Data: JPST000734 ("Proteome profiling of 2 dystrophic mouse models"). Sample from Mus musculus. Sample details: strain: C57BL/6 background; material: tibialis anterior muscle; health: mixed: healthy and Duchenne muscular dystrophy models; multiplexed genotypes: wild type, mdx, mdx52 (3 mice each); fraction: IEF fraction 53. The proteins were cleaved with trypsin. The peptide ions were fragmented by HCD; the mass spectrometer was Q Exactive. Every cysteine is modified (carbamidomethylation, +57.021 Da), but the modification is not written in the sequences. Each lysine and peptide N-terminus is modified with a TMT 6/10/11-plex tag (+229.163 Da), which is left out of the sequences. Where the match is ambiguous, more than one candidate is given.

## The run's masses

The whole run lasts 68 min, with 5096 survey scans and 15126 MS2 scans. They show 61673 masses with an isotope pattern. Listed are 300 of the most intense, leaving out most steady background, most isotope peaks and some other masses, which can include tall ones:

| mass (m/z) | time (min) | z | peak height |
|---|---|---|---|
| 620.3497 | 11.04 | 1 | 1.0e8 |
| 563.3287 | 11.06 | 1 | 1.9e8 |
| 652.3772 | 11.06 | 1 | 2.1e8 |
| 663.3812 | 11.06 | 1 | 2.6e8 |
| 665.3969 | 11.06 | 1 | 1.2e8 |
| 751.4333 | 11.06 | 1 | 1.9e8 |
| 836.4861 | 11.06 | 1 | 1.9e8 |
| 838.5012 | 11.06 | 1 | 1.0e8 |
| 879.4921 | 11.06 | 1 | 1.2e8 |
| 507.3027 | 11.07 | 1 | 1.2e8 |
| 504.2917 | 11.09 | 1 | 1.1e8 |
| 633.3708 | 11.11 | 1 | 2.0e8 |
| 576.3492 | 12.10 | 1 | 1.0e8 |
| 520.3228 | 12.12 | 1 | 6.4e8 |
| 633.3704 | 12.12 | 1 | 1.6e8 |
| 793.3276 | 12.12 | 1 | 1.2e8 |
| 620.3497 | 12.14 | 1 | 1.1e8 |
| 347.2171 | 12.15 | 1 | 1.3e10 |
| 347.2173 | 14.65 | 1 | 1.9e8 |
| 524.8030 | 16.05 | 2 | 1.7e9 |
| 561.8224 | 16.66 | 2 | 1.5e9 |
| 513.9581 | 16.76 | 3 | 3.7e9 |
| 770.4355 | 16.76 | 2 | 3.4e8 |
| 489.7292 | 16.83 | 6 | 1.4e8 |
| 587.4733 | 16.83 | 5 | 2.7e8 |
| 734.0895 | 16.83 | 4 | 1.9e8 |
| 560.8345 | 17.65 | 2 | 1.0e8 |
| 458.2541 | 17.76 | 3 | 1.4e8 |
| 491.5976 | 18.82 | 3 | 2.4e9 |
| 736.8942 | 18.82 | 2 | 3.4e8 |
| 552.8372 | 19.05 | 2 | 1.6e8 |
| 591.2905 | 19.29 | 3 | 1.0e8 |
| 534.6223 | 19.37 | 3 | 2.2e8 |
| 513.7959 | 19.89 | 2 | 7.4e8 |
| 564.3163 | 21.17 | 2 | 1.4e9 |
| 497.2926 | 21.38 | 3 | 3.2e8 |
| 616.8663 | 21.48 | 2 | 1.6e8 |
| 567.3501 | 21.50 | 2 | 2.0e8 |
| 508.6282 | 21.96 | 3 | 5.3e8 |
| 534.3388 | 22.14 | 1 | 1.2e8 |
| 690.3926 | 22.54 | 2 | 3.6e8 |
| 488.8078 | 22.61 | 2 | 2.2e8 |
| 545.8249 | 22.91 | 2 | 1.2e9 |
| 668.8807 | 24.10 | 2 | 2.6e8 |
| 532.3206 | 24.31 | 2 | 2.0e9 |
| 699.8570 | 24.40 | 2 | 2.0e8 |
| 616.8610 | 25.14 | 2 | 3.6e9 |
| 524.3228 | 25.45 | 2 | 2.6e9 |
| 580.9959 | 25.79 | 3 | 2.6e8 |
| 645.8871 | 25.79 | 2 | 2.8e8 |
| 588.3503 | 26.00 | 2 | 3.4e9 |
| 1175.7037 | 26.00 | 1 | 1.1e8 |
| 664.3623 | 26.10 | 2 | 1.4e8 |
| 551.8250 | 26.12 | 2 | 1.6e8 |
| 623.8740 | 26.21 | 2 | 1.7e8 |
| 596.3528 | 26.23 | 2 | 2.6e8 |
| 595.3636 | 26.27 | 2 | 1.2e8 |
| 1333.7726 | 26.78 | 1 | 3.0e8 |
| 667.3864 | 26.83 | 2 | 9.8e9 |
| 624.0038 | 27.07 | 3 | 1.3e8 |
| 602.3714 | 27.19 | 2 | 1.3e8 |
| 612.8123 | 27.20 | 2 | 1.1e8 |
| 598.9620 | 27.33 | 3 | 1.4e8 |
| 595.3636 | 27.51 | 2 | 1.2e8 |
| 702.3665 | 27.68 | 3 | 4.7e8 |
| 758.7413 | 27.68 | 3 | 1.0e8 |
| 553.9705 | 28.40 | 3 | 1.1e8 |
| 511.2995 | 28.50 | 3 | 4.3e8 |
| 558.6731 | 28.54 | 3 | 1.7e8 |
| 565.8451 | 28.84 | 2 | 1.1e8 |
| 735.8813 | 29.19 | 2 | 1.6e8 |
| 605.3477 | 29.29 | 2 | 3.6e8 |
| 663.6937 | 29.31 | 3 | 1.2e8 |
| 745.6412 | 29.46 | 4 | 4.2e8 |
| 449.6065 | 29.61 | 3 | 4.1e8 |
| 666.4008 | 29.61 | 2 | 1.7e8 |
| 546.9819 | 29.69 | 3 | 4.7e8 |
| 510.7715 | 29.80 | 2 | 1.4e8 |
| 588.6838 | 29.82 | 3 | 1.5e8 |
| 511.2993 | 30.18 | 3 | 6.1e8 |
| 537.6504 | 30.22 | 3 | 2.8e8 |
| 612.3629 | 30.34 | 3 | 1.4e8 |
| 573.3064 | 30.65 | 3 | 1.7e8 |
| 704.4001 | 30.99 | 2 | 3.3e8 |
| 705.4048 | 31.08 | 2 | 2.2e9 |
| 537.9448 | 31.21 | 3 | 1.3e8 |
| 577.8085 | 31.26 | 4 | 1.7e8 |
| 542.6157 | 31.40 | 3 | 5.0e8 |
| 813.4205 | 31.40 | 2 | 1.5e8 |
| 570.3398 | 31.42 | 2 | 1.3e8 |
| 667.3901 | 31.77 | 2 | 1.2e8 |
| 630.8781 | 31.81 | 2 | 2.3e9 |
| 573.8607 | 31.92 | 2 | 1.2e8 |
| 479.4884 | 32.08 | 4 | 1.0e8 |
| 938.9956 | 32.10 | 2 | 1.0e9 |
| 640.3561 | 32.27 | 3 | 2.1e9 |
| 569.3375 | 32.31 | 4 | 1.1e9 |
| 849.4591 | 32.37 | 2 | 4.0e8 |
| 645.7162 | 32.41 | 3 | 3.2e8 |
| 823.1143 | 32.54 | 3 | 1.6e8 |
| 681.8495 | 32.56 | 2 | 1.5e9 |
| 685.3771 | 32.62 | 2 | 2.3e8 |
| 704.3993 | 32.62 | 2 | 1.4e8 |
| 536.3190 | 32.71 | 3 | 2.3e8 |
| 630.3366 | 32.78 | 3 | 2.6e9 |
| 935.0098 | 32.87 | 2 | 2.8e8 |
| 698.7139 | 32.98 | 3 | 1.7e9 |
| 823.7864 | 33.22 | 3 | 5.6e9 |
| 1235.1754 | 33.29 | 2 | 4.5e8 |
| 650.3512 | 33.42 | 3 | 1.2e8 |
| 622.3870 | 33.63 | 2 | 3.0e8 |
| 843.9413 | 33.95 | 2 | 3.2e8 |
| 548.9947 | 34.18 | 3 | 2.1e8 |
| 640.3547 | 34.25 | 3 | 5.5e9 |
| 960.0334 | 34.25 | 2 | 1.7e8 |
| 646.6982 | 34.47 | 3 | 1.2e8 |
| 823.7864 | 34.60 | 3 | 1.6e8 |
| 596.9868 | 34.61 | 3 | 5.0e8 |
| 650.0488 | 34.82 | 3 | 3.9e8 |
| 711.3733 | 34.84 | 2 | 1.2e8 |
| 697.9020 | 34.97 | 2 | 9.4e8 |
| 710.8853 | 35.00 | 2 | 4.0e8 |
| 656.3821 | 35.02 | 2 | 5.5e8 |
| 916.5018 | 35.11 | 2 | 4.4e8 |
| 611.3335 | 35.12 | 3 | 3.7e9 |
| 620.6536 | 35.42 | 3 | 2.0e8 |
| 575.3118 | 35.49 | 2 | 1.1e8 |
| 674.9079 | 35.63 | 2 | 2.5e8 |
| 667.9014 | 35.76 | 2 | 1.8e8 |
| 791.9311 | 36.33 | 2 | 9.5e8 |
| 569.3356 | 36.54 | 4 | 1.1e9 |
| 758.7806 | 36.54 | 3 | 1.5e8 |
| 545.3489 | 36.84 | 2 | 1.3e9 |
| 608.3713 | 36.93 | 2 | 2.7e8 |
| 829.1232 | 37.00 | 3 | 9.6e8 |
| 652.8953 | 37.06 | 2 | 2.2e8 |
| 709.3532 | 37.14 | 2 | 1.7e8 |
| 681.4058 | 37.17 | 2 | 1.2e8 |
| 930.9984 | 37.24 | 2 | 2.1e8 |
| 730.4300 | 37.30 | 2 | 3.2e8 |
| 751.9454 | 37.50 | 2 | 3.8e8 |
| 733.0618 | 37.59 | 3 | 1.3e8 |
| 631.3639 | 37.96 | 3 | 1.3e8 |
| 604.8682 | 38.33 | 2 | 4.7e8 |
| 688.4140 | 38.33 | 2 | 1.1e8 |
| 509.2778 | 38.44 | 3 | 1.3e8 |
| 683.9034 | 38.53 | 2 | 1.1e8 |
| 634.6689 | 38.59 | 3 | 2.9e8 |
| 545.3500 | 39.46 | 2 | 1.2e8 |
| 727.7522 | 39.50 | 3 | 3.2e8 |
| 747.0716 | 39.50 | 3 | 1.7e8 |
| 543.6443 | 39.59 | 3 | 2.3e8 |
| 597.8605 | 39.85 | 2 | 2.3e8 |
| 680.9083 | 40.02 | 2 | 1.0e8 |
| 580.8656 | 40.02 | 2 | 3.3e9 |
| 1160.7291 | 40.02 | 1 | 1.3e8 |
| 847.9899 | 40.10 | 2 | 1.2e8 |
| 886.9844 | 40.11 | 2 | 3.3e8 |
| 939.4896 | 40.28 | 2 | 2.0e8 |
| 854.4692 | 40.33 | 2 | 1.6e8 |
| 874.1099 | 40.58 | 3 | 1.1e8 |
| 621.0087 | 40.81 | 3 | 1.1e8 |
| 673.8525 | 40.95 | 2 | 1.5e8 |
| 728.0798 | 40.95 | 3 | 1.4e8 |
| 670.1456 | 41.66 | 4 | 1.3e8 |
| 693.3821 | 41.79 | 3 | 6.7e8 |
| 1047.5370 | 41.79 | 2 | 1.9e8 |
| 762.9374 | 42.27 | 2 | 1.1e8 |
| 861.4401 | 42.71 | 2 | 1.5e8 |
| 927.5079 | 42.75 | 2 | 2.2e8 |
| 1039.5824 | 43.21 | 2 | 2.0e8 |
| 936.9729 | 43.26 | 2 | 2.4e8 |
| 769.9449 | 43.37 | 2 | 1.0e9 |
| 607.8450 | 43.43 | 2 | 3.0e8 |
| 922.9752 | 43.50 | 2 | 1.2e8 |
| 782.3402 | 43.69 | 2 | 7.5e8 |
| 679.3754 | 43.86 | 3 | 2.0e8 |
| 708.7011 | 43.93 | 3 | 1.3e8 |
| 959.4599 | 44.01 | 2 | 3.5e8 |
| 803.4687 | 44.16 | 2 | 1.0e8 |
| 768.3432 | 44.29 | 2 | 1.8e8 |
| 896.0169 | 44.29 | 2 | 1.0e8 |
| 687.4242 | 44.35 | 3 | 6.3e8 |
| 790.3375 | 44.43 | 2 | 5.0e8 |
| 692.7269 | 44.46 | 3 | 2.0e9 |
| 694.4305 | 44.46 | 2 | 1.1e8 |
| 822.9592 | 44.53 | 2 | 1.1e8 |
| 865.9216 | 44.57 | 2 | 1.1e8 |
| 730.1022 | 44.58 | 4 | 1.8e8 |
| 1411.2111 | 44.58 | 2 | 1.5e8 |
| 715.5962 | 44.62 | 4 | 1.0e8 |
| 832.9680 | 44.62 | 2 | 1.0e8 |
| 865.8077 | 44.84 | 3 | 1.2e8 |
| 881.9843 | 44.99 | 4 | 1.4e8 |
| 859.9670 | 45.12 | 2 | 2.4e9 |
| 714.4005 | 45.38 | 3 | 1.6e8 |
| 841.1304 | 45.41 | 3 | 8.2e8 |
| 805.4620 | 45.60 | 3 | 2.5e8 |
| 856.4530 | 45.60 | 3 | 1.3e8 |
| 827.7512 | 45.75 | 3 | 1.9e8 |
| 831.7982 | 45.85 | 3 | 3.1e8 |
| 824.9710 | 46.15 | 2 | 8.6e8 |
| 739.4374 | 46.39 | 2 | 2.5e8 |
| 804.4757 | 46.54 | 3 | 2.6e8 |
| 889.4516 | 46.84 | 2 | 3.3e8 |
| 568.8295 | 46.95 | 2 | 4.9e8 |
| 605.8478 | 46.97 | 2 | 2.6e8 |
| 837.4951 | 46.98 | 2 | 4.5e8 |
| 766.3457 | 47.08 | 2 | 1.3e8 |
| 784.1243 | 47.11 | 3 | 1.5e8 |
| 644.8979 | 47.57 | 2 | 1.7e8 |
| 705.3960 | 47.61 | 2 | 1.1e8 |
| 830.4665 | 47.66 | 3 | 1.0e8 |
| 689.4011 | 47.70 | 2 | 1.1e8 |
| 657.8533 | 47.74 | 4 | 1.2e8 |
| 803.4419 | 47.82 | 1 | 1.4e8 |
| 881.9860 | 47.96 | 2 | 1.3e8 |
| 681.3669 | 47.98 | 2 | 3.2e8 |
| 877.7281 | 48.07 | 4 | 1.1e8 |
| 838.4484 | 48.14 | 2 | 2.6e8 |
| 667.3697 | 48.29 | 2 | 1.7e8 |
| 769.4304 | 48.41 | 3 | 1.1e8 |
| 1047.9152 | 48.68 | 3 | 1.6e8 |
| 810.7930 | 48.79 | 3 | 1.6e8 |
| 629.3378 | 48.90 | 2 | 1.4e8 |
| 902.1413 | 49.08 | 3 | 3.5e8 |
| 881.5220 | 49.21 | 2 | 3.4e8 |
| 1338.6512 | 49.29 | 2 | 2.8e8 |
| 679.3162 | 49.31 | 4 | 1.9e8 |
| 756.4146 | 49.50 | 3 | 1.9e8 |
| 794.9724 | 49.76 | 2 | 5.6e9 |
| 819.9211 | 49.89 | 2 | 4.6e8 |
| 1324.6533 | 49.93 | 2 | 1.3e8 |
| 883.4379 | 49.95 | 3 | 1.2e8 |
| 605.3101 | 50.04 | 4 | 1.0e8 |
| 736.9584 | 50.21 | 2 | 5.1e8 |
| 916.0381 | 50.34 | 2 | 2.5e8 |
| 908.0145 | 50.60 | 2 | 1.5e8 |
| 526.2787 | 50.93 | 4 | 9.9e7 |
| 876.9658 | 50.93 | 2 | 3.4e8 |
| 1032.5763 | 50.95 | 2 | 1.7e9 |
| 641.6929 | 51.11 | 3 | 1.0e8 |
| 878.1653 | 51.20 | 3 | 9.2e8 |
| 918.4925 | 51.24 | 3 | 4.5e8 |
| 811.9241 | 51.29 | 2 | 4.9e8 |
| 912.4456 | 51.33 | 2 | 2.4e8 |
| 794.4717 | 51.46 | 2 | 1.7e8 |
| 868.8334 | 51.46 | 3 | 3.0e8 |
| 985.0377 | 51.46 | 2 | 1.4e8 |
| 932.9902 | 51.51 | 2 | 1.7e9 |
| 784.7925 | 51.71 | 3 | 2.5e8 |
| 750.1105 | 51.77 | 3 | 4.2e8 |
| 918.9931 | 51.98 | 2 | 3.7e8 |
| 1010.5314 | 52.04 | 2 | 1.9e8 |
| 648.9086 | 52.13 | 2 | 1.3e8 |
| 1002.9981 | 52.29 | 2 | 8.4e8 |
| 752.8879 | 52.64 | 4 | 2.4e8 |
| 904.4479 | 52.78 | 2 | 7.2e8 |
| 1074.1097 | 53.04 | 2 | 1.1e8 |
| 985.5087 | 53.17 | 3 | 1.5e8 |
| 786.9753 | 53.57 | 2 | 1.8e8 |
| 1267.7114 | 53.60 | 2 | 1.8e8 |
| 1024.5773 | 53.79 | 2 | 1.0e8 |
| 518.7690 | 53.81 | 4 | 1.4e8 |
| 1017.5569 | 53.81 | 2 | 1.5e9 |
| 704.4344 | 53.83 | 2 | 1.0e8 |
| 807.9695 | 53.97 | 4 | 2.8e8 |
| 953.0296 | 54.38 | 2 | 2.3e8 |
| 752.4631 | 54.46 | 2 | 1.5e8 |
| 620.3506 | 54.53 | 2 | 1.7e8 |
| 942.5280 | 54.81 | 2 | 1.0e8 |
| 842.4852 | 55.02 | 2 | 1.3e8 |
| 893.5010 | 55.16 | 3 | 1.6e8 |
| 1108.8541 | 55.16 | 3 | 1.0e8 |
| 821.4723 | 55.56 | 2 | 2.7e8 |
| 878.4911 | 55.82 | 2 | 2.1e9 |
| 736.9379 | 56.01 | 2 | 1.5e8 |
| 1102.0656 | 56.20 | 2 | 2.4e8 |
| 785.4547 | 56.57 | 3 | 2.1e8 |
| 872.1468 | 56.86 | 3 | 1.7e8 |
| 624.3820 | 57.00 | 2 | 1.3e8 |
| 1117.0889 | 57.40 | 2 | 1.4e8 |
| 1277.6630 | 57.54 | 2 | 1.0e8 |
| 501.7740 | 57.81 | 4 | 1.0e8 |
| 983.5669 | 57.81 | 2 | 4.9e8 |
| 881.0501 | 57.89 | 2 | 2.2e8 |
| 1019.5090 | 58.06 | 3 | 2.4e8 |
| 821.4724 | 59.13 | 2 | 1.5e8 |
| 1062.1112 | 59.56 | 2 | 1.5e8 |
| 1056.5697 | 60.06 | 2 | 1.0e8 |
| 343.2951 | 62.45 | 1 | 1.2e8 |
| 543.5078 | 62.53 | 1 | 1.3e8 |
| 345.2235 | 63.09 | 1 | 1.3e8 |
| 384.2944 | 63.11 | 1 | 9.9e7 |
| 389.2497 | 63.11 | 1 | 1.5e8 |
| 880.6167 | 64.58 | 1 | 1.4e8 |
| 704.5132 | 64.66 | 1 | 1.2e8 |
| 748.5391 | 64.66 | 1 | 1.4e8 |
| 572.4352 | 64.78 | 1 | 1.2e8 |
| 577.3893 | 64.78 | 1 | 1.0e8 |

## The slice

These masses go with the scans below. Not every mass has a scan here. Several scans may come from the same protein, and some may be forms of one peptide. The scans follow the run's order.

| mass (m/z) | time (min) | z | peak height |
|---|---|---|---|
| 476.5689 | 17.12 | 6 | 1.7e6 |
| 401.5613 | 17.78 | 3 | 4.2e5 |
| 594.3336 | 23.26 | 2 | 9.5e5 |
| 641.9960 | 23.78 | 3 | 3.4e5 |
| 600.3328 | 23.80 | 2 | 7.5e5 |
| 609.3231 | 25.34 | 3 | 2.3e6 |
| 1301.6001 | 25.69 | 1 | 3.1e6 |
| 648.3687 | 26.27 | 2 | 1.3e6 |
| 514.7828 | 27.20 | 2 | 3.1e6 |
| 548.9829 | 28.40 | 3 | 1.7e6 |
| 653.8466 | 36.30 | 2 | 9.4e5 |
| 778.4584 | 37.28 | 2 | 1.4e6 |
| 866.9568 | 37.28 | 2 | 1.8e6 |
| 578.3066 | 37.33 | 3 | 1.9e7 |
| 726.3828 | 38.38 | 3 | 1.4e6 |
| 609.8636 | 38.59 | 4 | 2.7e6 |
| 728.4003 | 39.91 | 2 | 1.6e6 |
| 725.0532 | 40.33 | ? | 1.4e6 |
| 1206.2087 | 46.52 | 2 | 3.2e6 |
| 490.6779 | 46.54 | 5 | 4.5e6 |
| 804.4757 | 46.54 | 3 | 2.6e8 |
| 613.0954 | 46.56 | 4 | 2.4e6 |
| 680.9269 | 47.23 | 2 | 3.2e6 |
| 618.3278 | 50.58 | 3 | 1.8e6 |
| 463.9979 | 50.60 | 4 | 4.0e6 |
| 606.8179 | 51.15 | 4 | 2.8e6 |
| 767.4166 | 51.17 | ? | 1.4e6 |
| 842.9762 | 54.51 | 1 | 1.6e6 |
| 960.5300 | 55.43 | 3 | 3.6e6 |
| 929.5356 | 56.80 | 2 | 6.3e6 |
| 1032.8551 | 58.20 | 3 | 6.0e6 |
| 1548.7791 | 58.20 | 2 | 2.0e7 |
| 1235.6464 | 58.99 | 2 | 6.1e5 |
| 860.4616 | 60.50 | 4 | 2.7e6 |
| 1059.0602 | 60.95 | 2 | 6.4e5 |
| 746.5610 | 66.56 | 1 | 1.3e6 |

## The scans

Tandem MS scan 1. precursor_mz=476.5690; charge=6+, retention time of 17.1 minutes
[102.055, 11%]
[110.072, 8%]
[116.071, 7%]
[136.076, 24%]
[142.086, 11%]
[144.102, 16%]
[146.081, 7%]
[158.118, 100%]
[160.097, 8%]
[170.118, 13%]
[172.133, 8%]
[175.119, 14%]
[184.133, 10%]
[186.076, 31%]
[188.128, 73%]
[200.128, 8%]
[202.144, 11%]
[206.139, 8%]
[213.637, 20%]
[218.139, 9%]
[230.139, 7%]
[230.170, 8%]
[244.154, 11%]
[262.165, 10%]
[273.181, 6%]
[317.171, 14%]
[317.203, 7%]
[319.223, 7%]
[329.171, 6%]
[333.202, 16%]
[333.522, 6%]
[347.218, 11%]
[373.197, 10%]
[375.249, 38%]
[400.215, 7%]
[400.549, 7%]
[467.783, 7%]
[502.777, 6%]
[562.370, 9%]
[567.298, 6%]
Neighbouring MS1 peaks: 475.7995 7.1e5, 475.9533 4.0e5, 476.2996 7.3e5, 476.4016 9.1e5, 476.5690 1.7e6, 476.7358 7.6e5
Match: SHPRPAEEYEDDAERRSPTPER at M+1, probability 0.70 / other, probability 0.30
Explained peaks:
102.055  imm E
110.072  imm H
136.076  imm Y
175.119  y1
230.170  intact tag
317.203  b1
333.522  y8^3
400.215  y10^3
400.549  y10^3 M+1
502.777  b7^2
567.298  b8^2

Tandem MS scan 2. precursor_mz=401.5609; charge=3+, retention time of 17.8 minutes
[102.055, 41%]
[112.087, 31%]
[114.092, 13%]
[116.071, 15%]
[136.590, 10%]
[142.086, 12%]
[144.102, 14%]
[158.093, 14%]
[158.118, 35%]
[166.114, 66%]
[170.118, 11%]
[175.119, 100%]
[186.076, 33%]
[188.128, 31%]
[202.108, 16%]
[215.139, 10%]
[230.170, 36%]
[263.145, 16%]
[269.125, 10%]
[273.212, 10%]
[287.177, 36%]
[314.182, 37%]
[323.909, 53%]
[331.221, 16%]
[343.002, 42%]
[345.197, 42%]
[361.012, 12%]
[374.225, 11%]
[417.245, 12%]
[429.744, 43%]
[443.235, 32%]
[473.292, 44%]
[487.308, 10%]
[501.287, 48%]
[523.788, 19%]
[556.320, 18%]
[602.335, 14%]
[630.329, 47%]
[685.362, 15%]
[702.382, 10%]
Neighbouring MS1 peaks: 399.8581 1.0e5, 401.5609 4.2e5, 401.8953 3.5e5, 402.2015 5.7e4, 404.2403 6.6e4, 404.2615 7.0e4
Match: DGVEIERR, probability 0.98
Explained peaks:
102.055  imm E
112.087  imm R-NH3
158.093  y1-NH3
166.114  y2^2
175.119  y1
230.170  intact tag
287.177  y4^2
331.221  y2
345.197  b1
374.225  a2
429.744  y7^2
443.235  y3-NH3
473.292  a3
501.287  b3
556.320  y4-NH3
602.335  a4
630.329  b4
685.362  y5-NH3

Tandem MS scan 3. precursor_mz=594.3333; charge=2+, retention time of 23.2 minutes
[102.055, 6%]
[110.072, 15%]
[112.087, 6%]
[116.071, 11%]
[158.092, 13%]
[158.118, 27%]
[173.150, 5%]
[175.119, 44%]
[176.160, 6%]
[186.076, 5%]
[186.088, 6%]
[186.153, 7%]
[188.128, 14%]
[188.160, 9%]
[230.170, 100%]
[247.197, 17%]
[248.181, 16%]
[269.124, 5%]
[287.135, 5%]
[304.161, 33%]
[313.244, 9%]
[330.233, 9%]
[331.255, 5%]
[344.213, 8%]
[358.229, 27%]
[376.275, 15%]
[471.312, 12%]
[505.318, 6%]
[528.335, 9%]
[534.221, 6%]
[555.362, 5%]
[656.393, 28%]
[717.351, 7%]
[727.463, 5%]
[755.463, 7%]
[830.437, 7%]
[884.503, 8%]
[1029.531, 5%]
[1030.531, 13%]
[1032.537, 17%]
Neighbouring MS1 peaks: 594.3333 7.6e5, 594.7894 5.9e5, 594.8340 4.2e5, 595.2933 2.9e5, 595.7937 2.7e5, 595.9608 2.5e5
Match: QLGQVEER, probability 0.99
Explained peaks:
102.055  imm E
112.087  imm R-NH3
158.092  y1-NH3
175.119  y1
230.170  intact tag
287.135  y2-NH3
304.161  y2
330.233  a1
358.229  b1
471.312  b2
528.335  b3
656.393  b4
717.351  y6
727.463  a5
755.463  b5
830.437  y7
884.503  b6

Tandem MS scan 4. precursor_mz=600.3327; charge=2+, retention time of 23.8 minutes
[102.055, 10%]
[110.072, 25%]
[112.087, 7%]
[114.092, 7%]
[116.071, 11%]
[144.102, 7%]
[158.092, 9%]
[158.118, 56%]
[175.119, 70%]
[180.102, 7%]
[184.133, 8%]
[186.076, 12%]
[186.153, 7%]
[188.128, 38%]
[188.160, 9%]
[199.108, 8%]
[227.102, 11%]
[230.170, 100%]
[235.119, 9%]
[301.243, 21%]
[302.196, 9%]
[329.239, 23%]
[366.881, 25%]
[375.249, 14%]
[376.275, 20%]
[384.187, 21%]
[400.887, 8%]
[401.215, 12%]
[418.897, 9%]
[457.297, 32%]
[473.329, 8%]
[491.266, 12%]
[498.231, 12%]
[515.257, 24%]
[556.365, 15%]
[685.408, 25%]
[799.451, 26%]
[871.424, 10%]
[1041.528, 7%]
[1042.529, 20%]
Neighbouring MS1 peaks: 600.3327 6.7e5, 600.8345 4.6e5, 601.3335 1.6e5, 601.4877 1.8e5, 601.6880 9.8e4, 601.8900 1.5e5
Match: VQVENPER, probability 0.99
Explained peaks:
102.055  imm E
112.087  imm R-NH3
158.092  y1-NH3
175.119  y1
230.170  intact tag
301.243  a1
329.239  b1
384.187  y3-NH3
401.215  y3
457.297  b2
498.231  y4-NH3
515.257  y4
556.365  b3
685.408  b4
799.451  b5
871.424  y7

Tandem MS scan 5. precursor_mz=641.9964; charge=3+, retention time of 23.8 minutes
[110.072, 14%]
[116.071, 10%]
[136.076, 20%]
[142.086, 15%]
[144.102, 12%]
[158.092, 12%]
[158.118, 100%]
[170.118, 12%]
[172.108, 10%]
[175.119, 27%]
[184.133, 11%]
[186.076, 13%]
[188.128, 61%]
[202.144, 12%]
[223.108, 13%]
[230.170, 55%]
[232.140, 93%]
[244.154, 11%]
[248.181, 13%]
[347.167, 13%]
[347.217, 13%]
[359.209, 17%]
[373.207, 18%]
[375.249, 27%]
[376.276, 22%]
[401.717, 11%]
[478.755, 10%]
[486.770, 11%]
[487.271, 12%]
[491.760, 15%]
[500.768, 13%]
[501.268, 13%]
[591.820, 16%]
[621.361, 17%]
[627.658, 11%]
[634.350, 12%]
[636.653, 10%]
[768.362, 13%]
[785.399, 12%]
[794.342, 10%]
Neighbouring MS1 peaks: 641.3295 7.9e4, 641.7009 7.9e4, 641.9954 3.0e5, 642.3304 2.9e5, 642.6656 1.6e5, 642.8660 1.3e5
Match: RTEEGPTLSYGRDGR at M+1, probability 0.65 / other, probability 0.35
Explained peaks:
136.076  imm Y
158.092  y1-NH3
175.119  y1
230.170  intact tag
232.140  y2
347.167  y3
373.207  b4^2
401.717  b5^2
491.760  b7-H2O^2
500.768  b7^2
501.268  b7^2 M+1
591.820  b9-H2O^2
785.399  b5-NH3

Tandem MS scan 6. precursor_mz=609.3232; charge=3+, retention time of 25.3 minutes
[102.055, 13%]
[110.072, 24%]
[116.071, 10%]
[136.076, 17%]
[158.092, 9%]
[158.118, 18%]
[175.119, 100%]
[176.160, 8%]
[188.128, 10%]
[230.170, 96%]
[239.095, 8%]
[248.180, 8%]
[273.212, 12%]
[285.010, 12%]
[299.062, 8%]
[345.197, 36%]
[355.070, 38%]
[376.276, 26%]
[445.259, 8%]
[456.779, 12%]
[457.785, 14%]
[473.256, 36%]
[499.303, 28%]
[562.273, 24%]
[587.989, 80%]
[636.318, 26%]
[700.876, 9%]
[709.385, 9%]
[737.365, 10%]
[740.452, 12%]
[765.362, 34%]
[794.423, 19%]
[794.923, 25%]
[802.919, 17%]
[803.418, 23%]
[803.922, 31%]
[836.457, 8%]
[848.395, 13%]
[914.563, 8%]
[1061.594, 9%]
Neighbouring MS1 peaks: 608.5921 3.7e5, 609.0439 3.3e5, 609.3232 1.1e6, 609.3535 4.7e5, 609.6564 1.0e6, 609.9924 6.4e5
Match: DQYEM(ox)PGKLDR, probability 0.99
Explained peaks:
102.055  imm E
136.076  imm Y
158.092  y1-NH3
175.119  y1
230.170  intact tag
345.197  b1
445.259  a2
457.785  y6^2
473.256  b2
587.989  p-CH4SO^3
636.318  b3
737.365  a4
740.452  int. PGKLD
765.362  b4
848.395  b5-CH4SO
914.563  y6
1061.594  y7

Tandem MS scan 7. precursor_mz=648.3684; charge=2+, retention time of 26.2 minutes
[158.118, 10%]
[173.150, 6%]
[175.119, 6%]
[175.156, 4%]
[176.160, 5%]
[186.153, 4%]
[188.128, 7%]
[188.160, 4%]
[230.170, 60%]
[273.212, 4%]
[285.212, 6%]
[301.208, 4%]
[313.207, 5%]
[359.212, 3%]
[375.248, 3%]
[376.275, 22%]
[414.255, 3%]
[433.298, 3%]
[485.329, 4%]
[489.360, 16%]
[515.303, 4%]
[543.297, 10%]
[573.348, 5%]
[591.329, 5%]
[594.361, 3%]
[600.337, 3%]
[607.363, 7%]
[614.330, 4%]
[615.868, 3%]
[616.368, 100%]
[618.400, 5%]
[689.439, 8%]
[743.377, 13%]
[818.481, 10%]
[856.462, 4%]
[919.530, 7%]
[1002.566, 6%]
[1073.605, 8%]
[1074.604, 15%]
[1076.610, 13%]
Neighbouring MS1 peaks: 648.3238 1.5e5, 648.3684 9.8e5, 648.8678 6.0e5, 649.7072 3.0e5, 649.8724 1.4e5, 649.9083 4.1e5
Match: M(ox)TEAELK, probability 0.99
Explained peaks:
230.170  intact tag
376.275  y1
414.255  b2-CH4SO
489.360  y2
543.297  b3-CH4SO
614.330  b4-CH4SO
616.368  p-CH4SO^2
618.400  y3
689.439  y4
743.377  b5-CH4SO
818.481  y5
856.462  b6-CH4SO
919.530  y6

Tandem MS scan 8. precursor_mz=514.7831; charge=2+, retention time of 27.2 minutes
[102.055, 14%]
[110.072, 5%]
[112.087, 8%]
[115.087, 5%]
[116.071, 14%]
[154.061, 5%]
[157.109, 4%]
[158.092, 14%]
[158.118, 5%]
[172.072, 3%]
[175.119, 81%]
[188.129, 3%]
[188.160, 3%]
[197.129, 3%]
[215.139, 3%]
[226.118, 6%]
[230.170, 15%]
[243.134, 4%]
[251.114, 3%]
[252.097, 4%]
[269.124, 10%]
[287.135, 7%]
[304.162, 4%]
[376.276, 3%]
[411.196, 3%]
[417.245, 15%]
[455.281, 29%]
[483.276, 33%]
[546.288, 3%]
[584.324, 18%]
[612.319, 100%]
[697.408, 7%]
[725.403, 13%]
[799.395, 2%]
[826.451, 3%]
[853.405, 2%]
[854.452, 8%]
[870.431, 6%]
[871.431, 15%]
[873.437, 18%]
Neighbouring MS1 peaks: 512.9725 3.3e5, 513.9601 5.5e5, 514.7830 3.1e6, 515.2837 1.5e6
Match: D(-h2o)GVEIER, probability 0.85 / other, probability 0.15
Explained peaks:
102.055  imm E
112.087  imm R-NH3
157.109  y1-H2O
158.092  y1-NH3
175.119  y1
215.139  int. EI-CO
230.170  intact tag
243.134  int. EI
287.135  y2-NH3
304.162  y2
417.245  y3
455.281  a3
483.276  b3
546.288  y4
584.324  a4
612.319  b4
697.408  a5
725.403  b5
826.451  a6
854.452  b6

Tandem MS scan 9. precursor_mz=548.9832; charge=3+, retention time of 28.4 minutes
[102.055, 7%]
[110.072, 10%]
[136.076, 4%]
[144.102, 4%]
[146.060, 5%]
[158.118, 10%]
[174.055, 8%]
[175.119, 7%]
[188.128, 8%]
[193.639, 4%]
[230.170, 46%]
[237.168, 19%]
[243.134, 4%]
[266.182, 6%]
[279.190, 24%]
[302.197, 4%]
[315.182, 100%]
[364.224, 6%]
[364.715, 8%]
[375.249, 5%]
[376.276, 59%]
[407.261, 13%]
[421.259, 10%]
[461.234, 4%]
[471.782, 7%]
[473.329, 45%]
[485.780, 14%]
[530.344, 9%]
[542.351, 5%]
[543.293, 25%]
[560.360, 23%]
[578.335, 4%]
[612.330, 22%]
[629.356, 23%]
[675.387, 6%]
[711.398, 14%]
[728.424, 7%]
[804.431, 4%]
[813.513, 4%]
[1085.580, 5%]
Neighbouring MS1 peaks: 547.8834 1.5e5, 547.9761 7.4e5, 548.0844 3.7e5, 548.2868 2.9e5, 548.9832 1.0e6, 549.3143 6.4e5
Match: RAGDVLEDSPK, probability 0.99
Explained peaks:
102.055  imm E
193.639  b1^2
230.170  intact tag
237.168  y2^2
243.134  int. LE
315.182  b4^2
364.715  b5^2
376.276  y1
421.259  b6^2
473.329  y2
485.780  b7^2
542.351  y3-H2O
543.293  b8^2
560.360  y3
612.330  b4-NH3
629.356  b4
675.387  y4
711.398  b5-NH3
728.424  b5
804.431  y5
1085.580  b8

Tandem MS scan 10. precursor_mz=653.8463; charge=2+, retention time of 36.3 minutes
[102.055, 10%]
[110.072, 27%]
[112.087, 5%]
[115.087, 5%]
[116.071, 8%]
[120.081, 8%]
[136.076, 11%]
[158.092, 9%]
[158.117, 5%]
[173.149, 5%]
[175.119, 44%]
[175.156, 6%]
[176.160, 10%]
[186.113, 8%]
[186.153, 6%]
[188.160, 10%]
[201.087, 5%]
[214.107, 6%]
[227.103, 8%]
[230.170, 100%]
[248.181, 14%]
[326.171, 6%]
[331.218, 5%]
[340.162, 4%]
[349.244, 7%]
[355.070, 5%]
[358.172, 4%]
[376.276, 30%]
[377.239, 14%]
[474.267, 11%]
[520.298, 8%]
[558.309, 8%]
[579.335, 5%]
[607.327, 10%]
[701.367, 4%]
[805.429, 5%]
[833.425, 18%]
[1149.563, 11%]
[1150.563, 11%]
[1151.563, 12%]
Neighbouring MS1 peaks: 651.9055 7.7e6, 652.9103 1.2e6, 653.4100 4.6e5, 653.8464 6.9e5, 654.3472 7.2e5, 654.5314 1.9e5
Match: FE(me)SPEVAER, probability 0.90
Explained peaks:
102.055  imm E
112.087  imm R-NH3
120.081  imm F
158.092  y1-NH3
175.119  y1
230.170  intact tag
326.171  int. PEV
349.244  a1
358.172  y3-NH3
377.239  b1
474.267  y4
520.298  b2
579.335  a3
607.327  b3
805.429  a5
833.425  b5

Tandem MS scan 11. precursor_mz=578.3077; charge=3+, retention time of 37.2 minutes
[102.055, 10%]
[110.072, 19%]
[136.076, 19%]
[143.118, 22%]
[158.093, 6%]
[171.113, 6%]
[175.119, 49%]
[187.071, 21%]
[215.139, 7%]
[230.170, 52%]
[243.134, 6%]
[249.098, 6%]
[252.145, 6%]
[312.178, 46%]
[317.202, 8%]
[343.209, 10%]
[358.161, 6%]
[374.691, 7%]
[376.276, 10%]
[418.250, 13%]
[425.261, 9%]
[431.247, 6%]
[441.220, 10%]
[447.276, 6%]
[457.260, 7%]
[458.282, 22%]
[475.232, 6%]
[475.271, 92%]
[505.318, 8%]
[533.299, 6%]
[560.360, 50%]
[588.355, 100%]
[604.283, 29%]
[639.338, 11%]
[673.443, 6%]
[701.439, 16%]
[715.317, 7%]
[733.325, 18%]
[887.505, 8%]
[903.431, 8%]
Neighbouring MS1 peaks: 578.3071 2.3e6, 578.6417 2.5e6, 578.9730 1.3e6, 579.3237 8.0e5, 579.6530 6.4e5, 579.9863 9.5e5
Match: STGLIEGLEYEHR, probability 0.99
Explained peaks:
102.055  imm E
110.072  imm H
136.076  imm Y
143.118  int. GL-CO
158.093  y1-NH3
171.113  int. GL
175.119  y1
187.071  int. EG
215.139  int. IE-CO
230.170  intact tag
243.134  int. IE
312.178  y2
317.202  b1
358.161  y5-H2O^2
418.250  b2
441.220  y3
447.276  a3
457.260  b3-H2O
475.271  b3
560.360  a4
588.355  b4
604.283  y4
673.443  a5
701.439  b5
715.317  y5-H2O
733.325  y5
887.505  b7
903.431  y7

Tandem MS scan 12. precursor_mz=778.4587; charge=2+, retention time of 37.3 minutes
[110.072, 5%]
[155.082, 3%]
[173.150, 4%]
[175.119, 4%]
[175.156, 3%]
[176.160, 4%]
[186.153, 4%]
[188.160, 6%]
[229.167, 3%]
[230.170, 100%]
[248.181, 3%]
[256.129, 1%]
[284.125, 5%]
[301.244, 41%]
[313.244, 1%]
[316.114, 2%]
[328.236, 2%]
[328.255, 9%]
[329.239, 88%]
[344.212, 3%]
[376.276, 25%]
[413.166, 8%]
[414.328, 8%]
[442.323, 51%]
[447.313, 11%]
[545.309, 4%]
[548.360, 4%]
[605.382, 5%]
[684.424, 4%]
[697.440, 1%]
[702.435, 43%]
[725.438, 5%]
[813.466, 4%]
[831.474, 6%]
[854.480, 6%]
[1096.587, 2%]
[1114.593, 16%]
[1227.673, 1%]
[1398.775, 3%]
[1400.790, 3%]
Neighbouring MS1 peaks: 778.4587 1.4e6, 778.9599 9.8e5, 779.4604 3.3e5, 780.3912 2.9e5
Match: VLPGEEPGTAK, probability 0.99
Explained peaks:
155.082  int. PG
230.170  intact tag
256.129  int. PGT
284.125  int. PGE
301.244  a1
316.114  int. GEE
329.239  b1
376.276  y1
413.166  int. PGEE
414.328  a2
442.323  b2
447.313  y2
548.360  y3
605.382  y4
684.424  y5-H2O
697.440  a5
702.435  y5
725.438  b5
813.466  y6-H2O
831.474  y6
854.480  b6
1096.587  y9-H2O
1114.593  y9
1227.673  y10

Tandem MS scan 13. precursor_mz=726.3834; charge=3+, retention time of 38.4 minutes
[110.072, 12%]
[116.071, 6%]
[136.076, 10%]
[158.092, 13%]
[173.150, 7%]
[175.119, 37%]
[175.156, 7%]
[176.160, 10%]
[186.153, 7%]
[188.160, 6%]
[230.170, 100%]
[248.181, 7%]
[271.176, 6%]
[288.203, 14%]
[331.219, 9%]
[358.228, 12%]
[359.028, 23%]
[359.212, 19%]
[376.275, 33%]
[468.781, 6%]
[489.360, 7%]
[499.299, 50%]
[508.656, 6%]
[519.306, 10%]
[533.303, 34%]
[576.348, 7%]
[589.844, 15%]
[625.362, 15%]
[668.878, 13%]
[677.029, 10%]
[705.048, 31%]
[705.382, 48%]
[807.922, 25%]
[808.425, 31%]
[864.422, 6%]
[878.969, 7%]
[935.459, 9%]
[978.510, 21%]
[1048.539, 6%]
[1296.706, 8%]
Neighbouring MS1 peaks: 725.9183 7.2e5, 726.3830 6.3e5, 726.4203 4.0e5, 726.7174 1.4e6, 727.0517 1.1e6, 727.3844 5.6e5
Match: EYKGELASYDM(ox)QLR, probability 0.99
Explained peaks:
136.076  imm Y
158.092  y1-NH3
175.119  y1
230.170  intact tag
271.176  y2-NH3
288.203  y2
331.219  a1
359.212  b1
468.781  b4^2
499.299  y4-CH4SO
533.303  b5^2
589.844  b6^2
625.362  b7^2
668.878  b8^2
705.048  p-CH4SO^3
705.382  p-CH4SO^3 M+1
807.922  b10^2
808.425  b10^2 M+1
864.422  y7-CH4SO
935.459  y8-CH4SO
1048.539  y9-CH4SO

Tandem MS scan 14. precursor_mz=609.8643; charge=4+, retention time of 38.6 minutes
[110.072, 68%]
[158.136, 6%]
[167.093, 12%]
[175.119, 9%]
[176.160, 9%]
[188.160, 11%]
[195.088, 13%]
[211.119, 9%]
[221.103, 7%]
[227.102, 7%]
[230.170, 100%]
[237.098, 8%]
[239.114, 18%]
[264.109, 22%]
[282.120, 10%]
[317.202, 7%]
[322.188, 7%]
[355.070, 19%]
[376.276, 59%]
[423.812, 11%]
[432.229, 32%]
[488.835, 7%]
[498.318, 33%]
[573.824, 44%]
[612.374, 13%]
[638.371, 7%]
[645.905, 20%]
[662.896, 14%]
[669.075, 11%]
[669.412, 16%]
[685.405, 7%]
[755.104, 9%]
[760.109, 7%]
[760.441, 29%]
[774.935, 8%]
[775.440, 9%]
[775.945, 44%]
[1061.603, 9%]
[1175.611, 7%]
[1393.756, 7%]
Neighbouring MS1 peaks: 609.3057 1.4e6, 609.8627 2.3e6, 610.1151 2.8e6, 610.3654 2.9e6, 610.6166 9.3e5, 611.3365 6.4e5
Match: SDLKEDSVEELKK, probability 0.90
Explained peaks:
230.170  intact tag
317.202  b1
376.276  y1
423.812  y3^2
432.229  b2
573.824  b6^2
645.905  y7^2
669.075  y11^3
669.412  y11^3 M+1

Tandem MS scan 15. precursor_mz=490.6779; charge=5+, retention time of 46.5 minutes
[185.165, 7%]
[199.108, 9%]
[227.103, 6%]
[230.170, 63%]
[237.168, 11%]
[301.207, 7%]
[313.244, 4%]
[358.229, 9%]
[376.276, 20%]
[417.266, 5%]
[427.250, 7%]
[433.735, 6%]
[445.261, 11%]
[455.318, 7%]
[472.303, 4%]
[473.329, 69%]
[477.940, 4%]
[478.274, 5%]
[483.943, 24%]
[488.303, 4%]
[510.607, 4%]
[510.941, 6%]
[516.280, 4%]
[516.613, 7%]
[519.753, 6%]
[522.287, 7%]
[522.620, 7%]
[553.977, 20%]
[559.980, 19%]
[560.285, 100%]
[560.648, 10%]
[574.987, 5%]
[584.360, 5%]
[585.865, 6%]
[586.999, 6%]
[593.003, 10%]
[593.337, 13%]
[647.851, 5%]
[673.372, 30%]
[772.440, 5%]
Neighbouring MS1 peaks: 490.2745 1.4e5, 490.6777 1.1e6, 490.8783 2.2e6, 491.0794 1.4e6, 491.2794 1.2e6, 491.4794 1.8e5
Match: AGSDLVLDAAVGGKPEPK and a calcium ion in place of two protons (+37.947 Da), position not fixed by the fragments, probability 0.90
Explained peaks:
199.108  int. PE-CO
227.103  int. PE
230.170  intact tag
237.168  y2^2
301.207  b1
358.229  b2
376.276  y1
417.266  a3
427.250  b3-H2O
445.261  b3
455.318  y2-H2O
473.329  y2
522.287  y11^3
522.620  y11^3 M+1
559.980  y12^3
560.285  b4
584.360  y3-H2O
585.865  y7^2
593.003  y13^3
593.337  y13^3 M+1
673.372  b5
772.440  b6

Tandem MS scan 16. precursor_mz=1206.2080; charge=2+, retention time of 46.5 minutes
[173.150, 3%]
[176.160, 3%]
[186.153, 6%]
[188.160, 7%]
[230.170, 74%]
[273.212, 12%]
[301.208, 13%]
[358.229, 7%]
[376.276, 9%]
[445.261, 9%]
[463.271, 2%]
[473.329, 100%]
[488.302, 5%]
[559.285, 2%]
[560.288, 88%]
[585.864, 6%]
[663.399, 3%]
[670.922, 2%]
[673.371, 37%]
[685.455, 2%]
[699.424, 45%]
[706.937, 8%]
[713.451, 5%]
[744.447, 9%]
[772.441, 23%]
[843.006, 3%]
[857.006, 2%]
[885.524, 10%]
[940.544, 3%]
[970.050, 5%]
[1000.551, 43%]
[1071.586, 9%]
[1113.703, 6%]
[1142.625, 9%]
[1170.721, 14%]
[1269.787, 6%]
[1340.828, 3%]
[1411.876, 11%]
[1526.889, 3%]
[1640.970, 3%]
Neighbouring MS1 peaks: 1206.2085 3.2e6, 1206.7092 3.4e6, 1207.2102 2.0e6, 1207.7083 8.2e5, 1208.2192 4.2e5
Compared with scan 15, this peptide measures about 37.95 Da lighter. Shared peaks include scan 15's b1, b2, b3, b4, b5, b6, y1 and y2.
Match: AGSDLVLDAAVGGKPEPK, probability 0.99
Explained peaks:
230.170  intact tag
273.212  a1
301.208  b1
358.229  b2
376.276  y1
445.261  b3
473.329  y2
560.288  b4
670.922  y9^2
673.371  b5
699.424  y4
744.447  a6
772.441  b6
857.006  b14^2
885.524  b7
970.050  b16^2
1000.551  b8
1071.586  b9
1113.703  y6
1142.625  b10
1170.721  y7
1269.787  y8
1340.828  y9
1411.876  y10
1526.889  y11

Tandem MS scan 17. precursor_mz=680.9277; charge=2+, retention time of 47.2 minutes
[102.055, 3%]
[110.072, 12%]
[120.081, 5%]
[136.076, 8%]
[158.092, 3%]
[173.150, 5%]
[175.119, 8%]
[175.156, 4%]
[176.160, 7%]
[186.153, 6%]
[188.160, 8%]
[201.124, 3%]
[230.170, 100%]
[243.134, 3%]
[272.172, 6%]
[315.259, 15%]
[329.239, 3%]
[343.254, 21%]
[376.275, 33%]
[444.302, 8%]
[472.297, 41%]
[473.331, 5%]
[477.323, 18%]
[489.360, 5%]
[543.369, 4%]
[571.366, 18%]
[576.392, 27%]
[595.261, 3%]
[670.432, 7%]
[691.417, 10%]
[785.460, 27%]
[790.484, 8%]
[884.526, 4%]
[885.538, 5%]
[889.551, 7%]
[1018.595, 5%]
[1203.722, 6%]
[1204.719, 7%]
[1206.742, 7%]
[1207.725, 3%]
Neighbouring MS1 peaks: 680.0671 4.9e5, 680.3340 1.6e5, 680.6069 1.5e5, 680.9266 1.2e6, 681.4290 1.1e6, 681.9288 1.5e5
Match: LEVVDVTK, probability 0.99
Explained peaks:
102.055  imm E
201.124  int. VT
230.170  intact tag
315.259  a1
343.254  b1
376.275  y1
444.302  a2
472.297  b2
477.323  y2
543.369  a3
571.366  b3
576.392  y3
670.432  b4
691.417  y4
785.460  b5
790.484  y5
884.526  b6
889.551  y6
1018.595  y7

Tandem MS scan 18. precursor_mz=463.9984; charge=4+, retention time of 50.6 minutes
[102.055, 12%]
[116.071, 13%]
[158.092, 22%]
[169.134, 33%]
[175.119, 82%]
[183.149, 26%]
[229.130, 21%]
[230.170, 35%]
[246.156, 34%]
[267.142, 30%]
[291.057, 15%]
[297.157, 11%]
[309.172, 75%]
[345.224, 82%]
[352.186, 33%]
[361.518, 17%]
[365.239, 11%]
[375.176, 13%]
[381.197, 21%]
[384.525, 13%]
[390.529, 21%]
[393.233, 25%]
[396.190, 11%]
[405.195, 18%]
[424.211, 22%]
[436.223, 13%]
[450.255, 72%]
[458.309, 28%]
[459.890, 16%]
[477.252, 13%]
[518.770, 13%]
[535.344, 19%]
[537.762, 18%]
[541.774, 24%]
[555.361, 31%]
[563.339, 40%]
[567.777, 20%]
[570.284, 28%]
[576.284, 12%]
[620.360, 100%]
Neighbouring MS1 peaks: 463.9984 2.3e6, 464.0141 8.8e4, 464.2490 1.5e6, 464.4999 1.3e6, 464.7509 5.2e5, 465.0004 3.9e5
Match: YGLGVPVESEPIVAR with a calcium ion in place of two protons (+37.947 Da) (unlocalised), probability 0.90
Explained peaks:
102.055  imm E
158.092  y1-NH3
175.119  y1
229.130  y2-NH3
230.170  intact tag
246.156  y2
345.224  y3
365.239  a1
393.233  b1
450.255  b2
458.309  y4
535.344  a3
555.361  y5
563.339  b3
567.777  y10^2
620.360  b4

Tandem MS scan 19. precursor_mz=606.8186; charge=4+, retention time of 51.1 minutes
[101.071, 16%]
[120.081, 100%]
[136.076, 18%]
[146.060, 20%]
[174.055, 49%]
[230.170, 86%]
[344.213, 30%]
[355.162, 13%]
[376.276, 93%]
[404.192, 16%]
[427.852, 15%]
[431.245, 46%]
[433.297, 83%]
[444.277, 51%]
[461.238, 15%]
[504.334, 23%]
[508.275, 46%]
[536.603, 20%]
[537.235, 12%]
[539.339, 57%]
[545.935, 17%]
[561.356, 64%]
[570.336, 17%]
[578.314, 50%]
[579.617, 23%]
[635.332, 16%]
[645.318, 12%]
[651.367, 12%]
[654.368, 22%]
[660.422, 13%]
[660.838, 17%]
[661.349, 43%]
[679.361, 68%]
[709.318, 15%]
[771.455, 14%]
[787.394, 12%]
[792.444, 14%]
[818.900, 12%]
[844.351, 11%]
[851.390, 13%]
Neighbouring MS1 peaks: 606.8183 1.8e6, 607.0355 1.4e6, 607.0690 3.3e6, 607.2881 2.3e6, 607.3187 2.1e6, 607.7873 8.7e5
Match: NSFTIPSQPGIPEEVGAGK and a calcium ion in place of two protons (+37.947 Da), position not fixed by the fragments, probability 0.90
Explained peaks:
101.071  imm Q
120.081  imm F
230.170  intact tag
344.213  b1
376.276  y1
431.245  b2
433.297  y2
504.334  y3
561.356  y4
578.314  b3
651.367  a4
660.422  y5
660.838  y11^2
661.349  b4-H2O
679.361  b4
771.455  y6-H2O
792.444  b5

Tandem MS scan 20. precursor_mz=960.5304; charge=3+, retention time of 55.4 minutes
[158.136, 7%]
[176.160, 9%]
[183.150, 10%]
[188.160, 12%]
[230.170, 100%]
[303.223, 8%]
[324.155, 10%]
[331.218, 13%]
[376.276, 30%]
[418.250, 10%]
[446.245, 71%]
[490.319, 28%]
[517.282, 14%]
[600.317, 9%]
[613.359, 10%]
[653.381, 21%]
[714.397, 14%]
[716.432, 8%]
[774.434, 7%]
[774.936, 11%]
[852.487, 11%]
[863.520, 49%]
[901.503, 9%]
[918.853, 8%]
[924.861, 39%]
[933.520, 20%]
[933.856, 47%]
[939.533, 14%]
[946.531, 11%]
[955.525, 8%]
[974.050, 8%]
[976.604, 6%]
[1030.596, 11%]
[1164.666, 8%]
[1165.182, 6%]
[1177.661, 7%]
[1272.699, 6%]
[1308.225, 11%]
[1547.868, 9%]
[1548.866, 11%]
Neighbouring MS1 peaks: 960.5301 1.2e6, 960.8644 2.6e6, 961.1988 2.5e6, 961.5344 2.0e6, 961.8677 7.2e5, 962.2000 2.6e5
Match: TDAM(ox)RLLERPPEFTLPLYNK at M+1, probability 0.85 / other, probability 0.15
Explained peaks:
230.170  intact tag
303.223  a1
324.155  int. PPE
331.218  b1
376.276  y1
418.250  a2
446.245  b2
490.319  y2
517.282  b3
600.317  b4-CH4SO
653.381  y3
774.434  y11^2
774.936  y11^2 M+1
852.487  y12^2
863.520  y5
976.604  y6
1547.868  y11
1548.866  y11 M+1

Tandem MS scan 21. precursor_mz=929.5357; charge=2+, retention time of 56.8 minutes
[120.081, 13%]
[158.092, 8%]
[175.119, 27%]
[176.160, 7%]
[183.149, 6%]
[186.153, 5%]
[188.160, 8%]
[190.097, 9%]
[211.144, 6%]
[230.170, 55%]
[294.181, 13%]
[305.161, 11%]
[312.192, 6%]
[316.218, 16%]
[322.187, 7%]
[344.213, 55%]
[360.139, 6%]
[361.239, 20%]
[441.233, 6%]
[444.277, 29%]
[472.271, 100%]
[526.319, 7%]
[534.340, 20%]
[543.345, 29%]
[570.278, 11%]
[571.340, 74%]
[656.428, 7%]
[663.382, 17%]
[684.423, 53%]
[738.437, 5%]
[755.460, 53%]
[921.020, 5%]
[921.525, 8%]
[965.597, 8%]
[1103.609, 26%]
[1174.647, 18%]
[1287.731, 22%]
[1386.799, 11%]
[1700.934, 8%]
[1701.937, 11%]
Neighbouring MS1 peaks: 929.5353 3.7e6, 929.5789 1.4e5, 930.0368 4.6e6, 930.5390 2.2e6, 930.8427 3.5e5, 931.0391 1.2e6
Match: NQVIAPLTEELVFR, probability 0.99
Explained peaks:
120.081  imm F
158.092  y1-NH3
175.119  y1
183.149  int. PL-CO
211.144  int. PL
230.170  intact tag
294.181  int. PLT-H2O
305.161  y2-NH3
312.192  int. PLT
316.218  a1
322.187  y2
344.213  b1
360.139  int. TEE
441.233  int. PLTE
444.277  a2
472.271  b2
534.340  y4
543.345  a3
570.278  int. PLTEE
571.340  b3
656.428  a4
663.382  y5
684.423  b4
738.437  b5-NH3
755.460  b5
921.020  p-NH3^2
921.525  p-NH3^2 M+1
965.597  b7
1103.609  y9
1174.647  y10
1287.731  y11
1386.799  y12

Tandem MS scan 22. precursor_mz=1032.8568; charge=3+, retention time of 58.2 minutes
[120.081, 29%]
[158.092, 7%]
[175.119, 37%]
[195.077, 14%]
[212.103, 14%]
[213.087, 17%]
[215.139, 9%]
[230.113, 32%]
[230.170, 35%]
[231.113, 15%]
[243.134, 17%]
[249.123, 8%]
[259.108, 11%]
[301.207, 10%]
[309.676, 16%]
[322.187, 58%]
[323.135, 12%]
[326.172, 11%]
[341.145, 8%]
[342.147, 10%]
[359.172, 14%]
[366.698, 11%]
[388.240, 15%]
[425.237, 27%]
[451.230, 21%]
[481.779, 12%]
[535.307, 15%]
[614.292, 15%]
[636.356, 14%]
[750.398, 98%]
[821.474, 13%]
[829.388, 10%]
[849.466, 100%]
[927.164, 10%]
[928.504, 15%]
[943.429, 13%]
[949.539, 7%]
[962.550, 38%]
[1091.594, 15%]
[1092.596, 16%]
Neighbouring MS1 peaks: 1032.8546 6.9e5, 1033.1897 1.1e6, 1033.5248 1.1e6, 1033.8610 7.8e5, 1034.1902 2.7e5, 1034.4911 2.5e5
Match: ASFTNVIETQFTVSGLTQNSQYEFR, probability 0.99
Explained peaks:
120.081  imm F
158.092  y1-NH3
175.119  y1
212.103  int. TQ-H2O
215.139  int. LT
230.113  int. TQ
230.170  intact tag
231.113  int. FT-H2O
243.134  int. IE
249.123  int. FT
301.207  b1
322.187  y2
388.240  b2
451.230  y3
535.307  b3
614.292  y4
636.356  b4
750.398  b5
821.474  a6
829.388  y6
849.466  b6
943.429  y7
962.550  b7
1091.594  b8
1092.596  b8 M+1

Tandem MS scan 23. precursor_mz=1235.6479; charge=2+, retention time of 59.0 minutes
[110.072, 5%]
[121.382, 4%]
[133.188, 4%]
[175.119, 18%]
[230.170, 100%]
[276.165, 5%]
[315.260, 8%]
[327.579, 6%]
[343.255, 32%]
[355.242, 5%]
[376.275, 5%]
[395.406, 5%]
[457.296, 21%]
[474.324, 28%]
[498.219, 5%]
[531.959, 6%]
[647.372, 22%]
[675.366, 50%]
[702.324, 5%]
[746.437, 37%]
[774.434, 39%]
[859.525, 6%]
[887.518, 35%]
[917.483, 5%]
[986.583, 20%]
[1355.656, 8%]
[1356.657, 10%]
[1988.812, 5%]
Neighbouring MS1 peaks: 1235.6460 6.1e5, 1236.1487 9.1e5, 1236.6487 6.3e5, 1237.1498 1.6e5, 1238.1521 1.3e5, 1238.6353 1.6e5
Match: LNW(diox)VIVEGECLTASYVVTR, probability 0.90
Explained peaks:
175.119  y1
230.170  intact tag
276.165  y2
315.260  a1
343.255  b1
457.296  b2
647.372  a3
675.366  b3
746.437  a4
774.434  b4
859.525  a5
887.518  b5
986.583  b6
1355.656  y12
1356.657  y12 M+1

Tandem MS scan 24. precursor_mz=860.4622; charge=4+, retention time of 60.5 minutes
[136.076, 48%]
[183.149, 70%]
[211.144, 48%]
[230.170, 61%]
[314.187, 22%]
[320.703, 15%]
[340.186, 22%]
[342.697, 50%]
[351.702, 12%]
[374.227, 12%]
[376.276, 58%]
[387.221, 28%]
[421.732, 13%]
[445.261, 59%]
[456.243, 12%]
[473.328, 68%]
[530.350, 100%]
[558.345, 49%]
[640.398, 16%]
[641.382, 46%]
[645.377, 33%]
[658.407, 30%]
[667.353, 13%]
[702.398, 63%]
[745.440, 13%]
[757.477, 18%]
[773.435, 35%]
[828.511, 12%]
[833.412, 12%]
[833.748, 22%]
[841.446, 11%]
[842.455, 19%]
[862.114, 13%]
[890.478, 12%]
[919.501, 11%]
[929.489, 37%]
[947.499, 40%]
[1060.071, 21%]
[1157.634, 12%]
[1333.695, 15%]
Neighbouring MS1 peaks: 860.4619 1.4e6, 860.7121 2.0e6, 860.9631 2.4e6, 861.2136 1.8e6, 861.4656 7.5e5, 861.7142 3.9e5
Match: GSALSGASSPLYPLEVSFLPEAGLAVQGPK with a calcium ion in place of two protons (+37.947 Da) (unlocalised), probability 0.90
Explained peaks:
136.076  imm Y
183.149  int. PL-CO
211.144  int. PL
230.170  intact tag
340.186  int. PLE
374.227  b2
376.276  y1
445.261  b3
473.328  y2
530.350  y3
558.345  b4
640.398  y4-H2O
641.382  y4-NH3
645.377  b5
658.407  y4
667.353  y11^2
702.398  b6
745.440  a7
757.477  y5
773.435  b7
828.511  y6
842.455  b8-H2O
890.478  y15^2
919.501  a9
929.489  b9-H2O
947.499  b9
1060.071  y18^2
1157.634  b11
1333.695  y11

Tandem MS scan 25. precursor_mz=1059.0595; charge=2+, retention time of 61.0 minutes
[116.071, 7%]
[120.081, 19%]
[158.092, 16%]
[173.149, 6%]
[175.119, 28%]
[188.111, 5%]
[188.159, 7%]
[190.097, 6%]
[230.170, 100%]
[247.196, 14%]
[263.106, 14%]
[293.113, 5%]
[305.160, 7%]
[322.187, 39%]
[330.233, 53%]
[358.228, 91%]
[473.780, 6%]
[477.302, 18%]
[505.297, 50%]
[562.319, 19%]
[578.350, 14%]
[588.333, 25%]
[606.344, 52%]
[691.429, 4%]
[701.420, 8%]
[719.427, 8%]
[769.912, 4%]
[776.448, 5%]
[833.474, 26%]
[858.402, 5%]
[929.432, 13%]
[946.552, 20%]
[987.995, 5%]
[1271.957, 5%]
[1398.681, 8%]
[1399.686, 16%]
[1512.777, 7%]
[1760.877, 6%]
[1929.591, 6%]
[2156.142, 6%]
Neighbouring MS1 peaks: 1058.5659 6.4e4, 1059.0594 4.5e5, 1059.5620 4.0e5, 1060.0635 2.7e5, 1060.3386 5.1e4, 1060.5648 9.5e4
Match: QFTIGGLLEATEYE(me)FR, probability 0.45 / QFTIGGLLEATE(me)YEFR, probability 0.40 / other, probability 0.15
Same sequence; the site is what is uncertain.
Explained peaks, assuming the first:
120.081  imm F
158.092  y1-NH3
175.119  y1
230.170  intact tag
293.113  int. EY
305.160  y2-NH3
322.187  y2
330.233  a1
358.228  b1
477.302  a2
505.297  b2
578.350  a3
588.333  b3-H2O
606.344  b3
691.429  a4
701.420  b4-H2O
719.427  b4
776.448  b5
833.474  b6
858.402  y6
929.432  y7
946.552  b7
1398.681  y12

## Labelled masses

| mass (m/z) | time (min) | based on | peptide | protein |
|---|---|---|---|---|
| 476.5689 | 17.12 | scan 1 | SHPRPAEEYEDDAERRSPTPER at M+1 (uncertain) | Ttn, if the peptide is right |
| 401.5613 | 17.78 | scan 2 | DGVEIERR | Ttn |
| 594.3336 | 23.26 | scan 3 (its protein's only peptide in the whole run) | QLGQVEER | Uncharacterized protein C4orf54 homolog (E0CYV9) (rests on one peptide) |
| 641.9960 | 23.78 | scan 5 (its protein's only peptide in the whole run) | RTEEGPTLSYGRDGR at M+1 (uncertain) | Matr3, if the peptide is right (rests on one peptide) |
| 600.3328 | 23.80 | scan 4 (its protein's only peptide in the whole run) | VQVENPER | Trim35 (rests on one peptide) |
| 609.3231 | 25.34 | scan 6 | DQYEM(ox)PGKLDR | Ttn |
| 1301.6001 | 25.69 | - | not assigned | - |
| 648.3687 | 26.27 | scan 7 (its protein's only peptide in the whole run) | M(ox)TEAELK | Ddo (rests on one peptide) |
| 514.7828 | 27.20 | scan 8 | D(-h2o)GVEIER | Ttn |
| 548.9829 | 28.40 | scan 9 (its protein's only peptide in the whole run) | RAGDVLEDSPK | Hdgf (rests on one peptide) |
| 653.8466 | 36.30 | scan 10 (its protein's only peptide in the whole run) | FE(me)SPEVAER | Hnrnpm (rests on one peptide) |
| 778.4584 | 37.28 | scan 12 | VLPGEEPGTAK | Myo18a |
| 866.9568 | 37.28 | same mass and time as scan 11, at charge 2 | STGLIEGLEYEHR | Ttn |
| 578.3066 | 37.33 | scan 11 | STGLIEGLEYEHR | Ttn |
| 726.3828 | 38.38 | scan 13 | EYKGELASYDM(ox)QLR | Idh3b |
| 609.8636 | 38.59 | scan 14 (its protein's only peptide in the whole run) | SDLKEDSVEELKK | Rpap3 (rests on one peptide) |
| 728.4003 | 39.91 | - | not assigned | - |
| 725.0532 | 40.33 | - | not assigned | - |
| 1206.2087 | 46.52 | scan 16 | AGSDLVLDAAVGGKPEPK | Ttn |
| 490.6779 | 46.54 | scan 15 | AGSDLVLDAAVGGKPEPK with a calcium ion in place of two protons (+37.947 Da); the site is not settled | Ttn |
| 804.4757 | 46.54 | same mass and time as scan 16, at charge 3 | AGSDLVLDAAVGGKPEPK | Ttn |
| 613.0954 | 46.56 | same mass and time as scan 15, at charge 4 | AGSDLVLDAAVGGKPEPK and a calcium ion in place of two protons (+37.947 Da), position not fixed by the fragments | Ttn |
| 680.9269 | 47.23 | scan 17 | LEVVDVTK | Ttn |
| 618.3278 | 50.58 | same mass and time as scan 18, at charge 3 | YGLGVPVESEPIVAR + a calcium ion in place of two protons (+37.947 Da) (site open) | Ttn |
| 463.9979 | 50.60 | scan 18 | YGLGVPVESEPIVAR, carrying a calcium ion in place of two protons (+37.947 Da) at an undetermined site | Ttn |
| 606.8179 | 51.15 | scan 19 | NSFTIPSQPGIPEEVGAGK, carrying a calcium ion in place of two protons (+37.947 Da) at an undetermined site | Ttn |
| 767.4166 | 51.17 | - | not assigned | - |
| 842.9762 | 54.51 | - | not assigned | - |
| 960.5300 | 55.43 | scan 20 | TDAM(ox)RLLERPPEFTLPLYNK at M+1 | Ttn |
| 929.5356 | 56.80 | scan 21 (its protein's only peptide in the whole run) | NQVIAPLTEELVFR | Rce1 (rests on one peptide) |
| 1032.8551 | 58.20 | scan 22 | ASFTNVIETQFTVSGLTQNSQYEFR | Ttn |
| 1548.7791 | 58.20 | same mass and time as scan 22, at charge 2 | ASFTNVIETQFTVSGLTQNSQYEFR | Ttn |
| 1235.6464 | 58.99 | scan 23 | LNW(diox)VIVEGECLTASYVVTR | Ttn |
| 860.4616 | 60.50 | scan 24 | GSALSGASSPLYPLEVSFLPEAGLAVQGPK, carrying a calcium ion in place of two protons (+37.947 Da) at an undetermined site | Naca |
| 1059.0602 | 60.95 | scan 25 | QFTIGGLLEATEYE(me)FR (site uncertain) | Ttn |
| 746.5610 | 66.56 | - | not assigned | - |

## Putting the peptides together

- Scans 2, 6, 8, 11, 15, 16, 17, 18, 19, 20, 22, 23 and 25: 12 peptides of Titin (Ttn, A2ASS6). These scans cover residues 28606-28630, 29784-29791, 30850-30867, 30974-30992, 31009-31042, 31430-31437, 31782-31794, 32278-32293, 33468-33487 and 33796-33806 of its 35213 residues. Scan 1 may belong here too.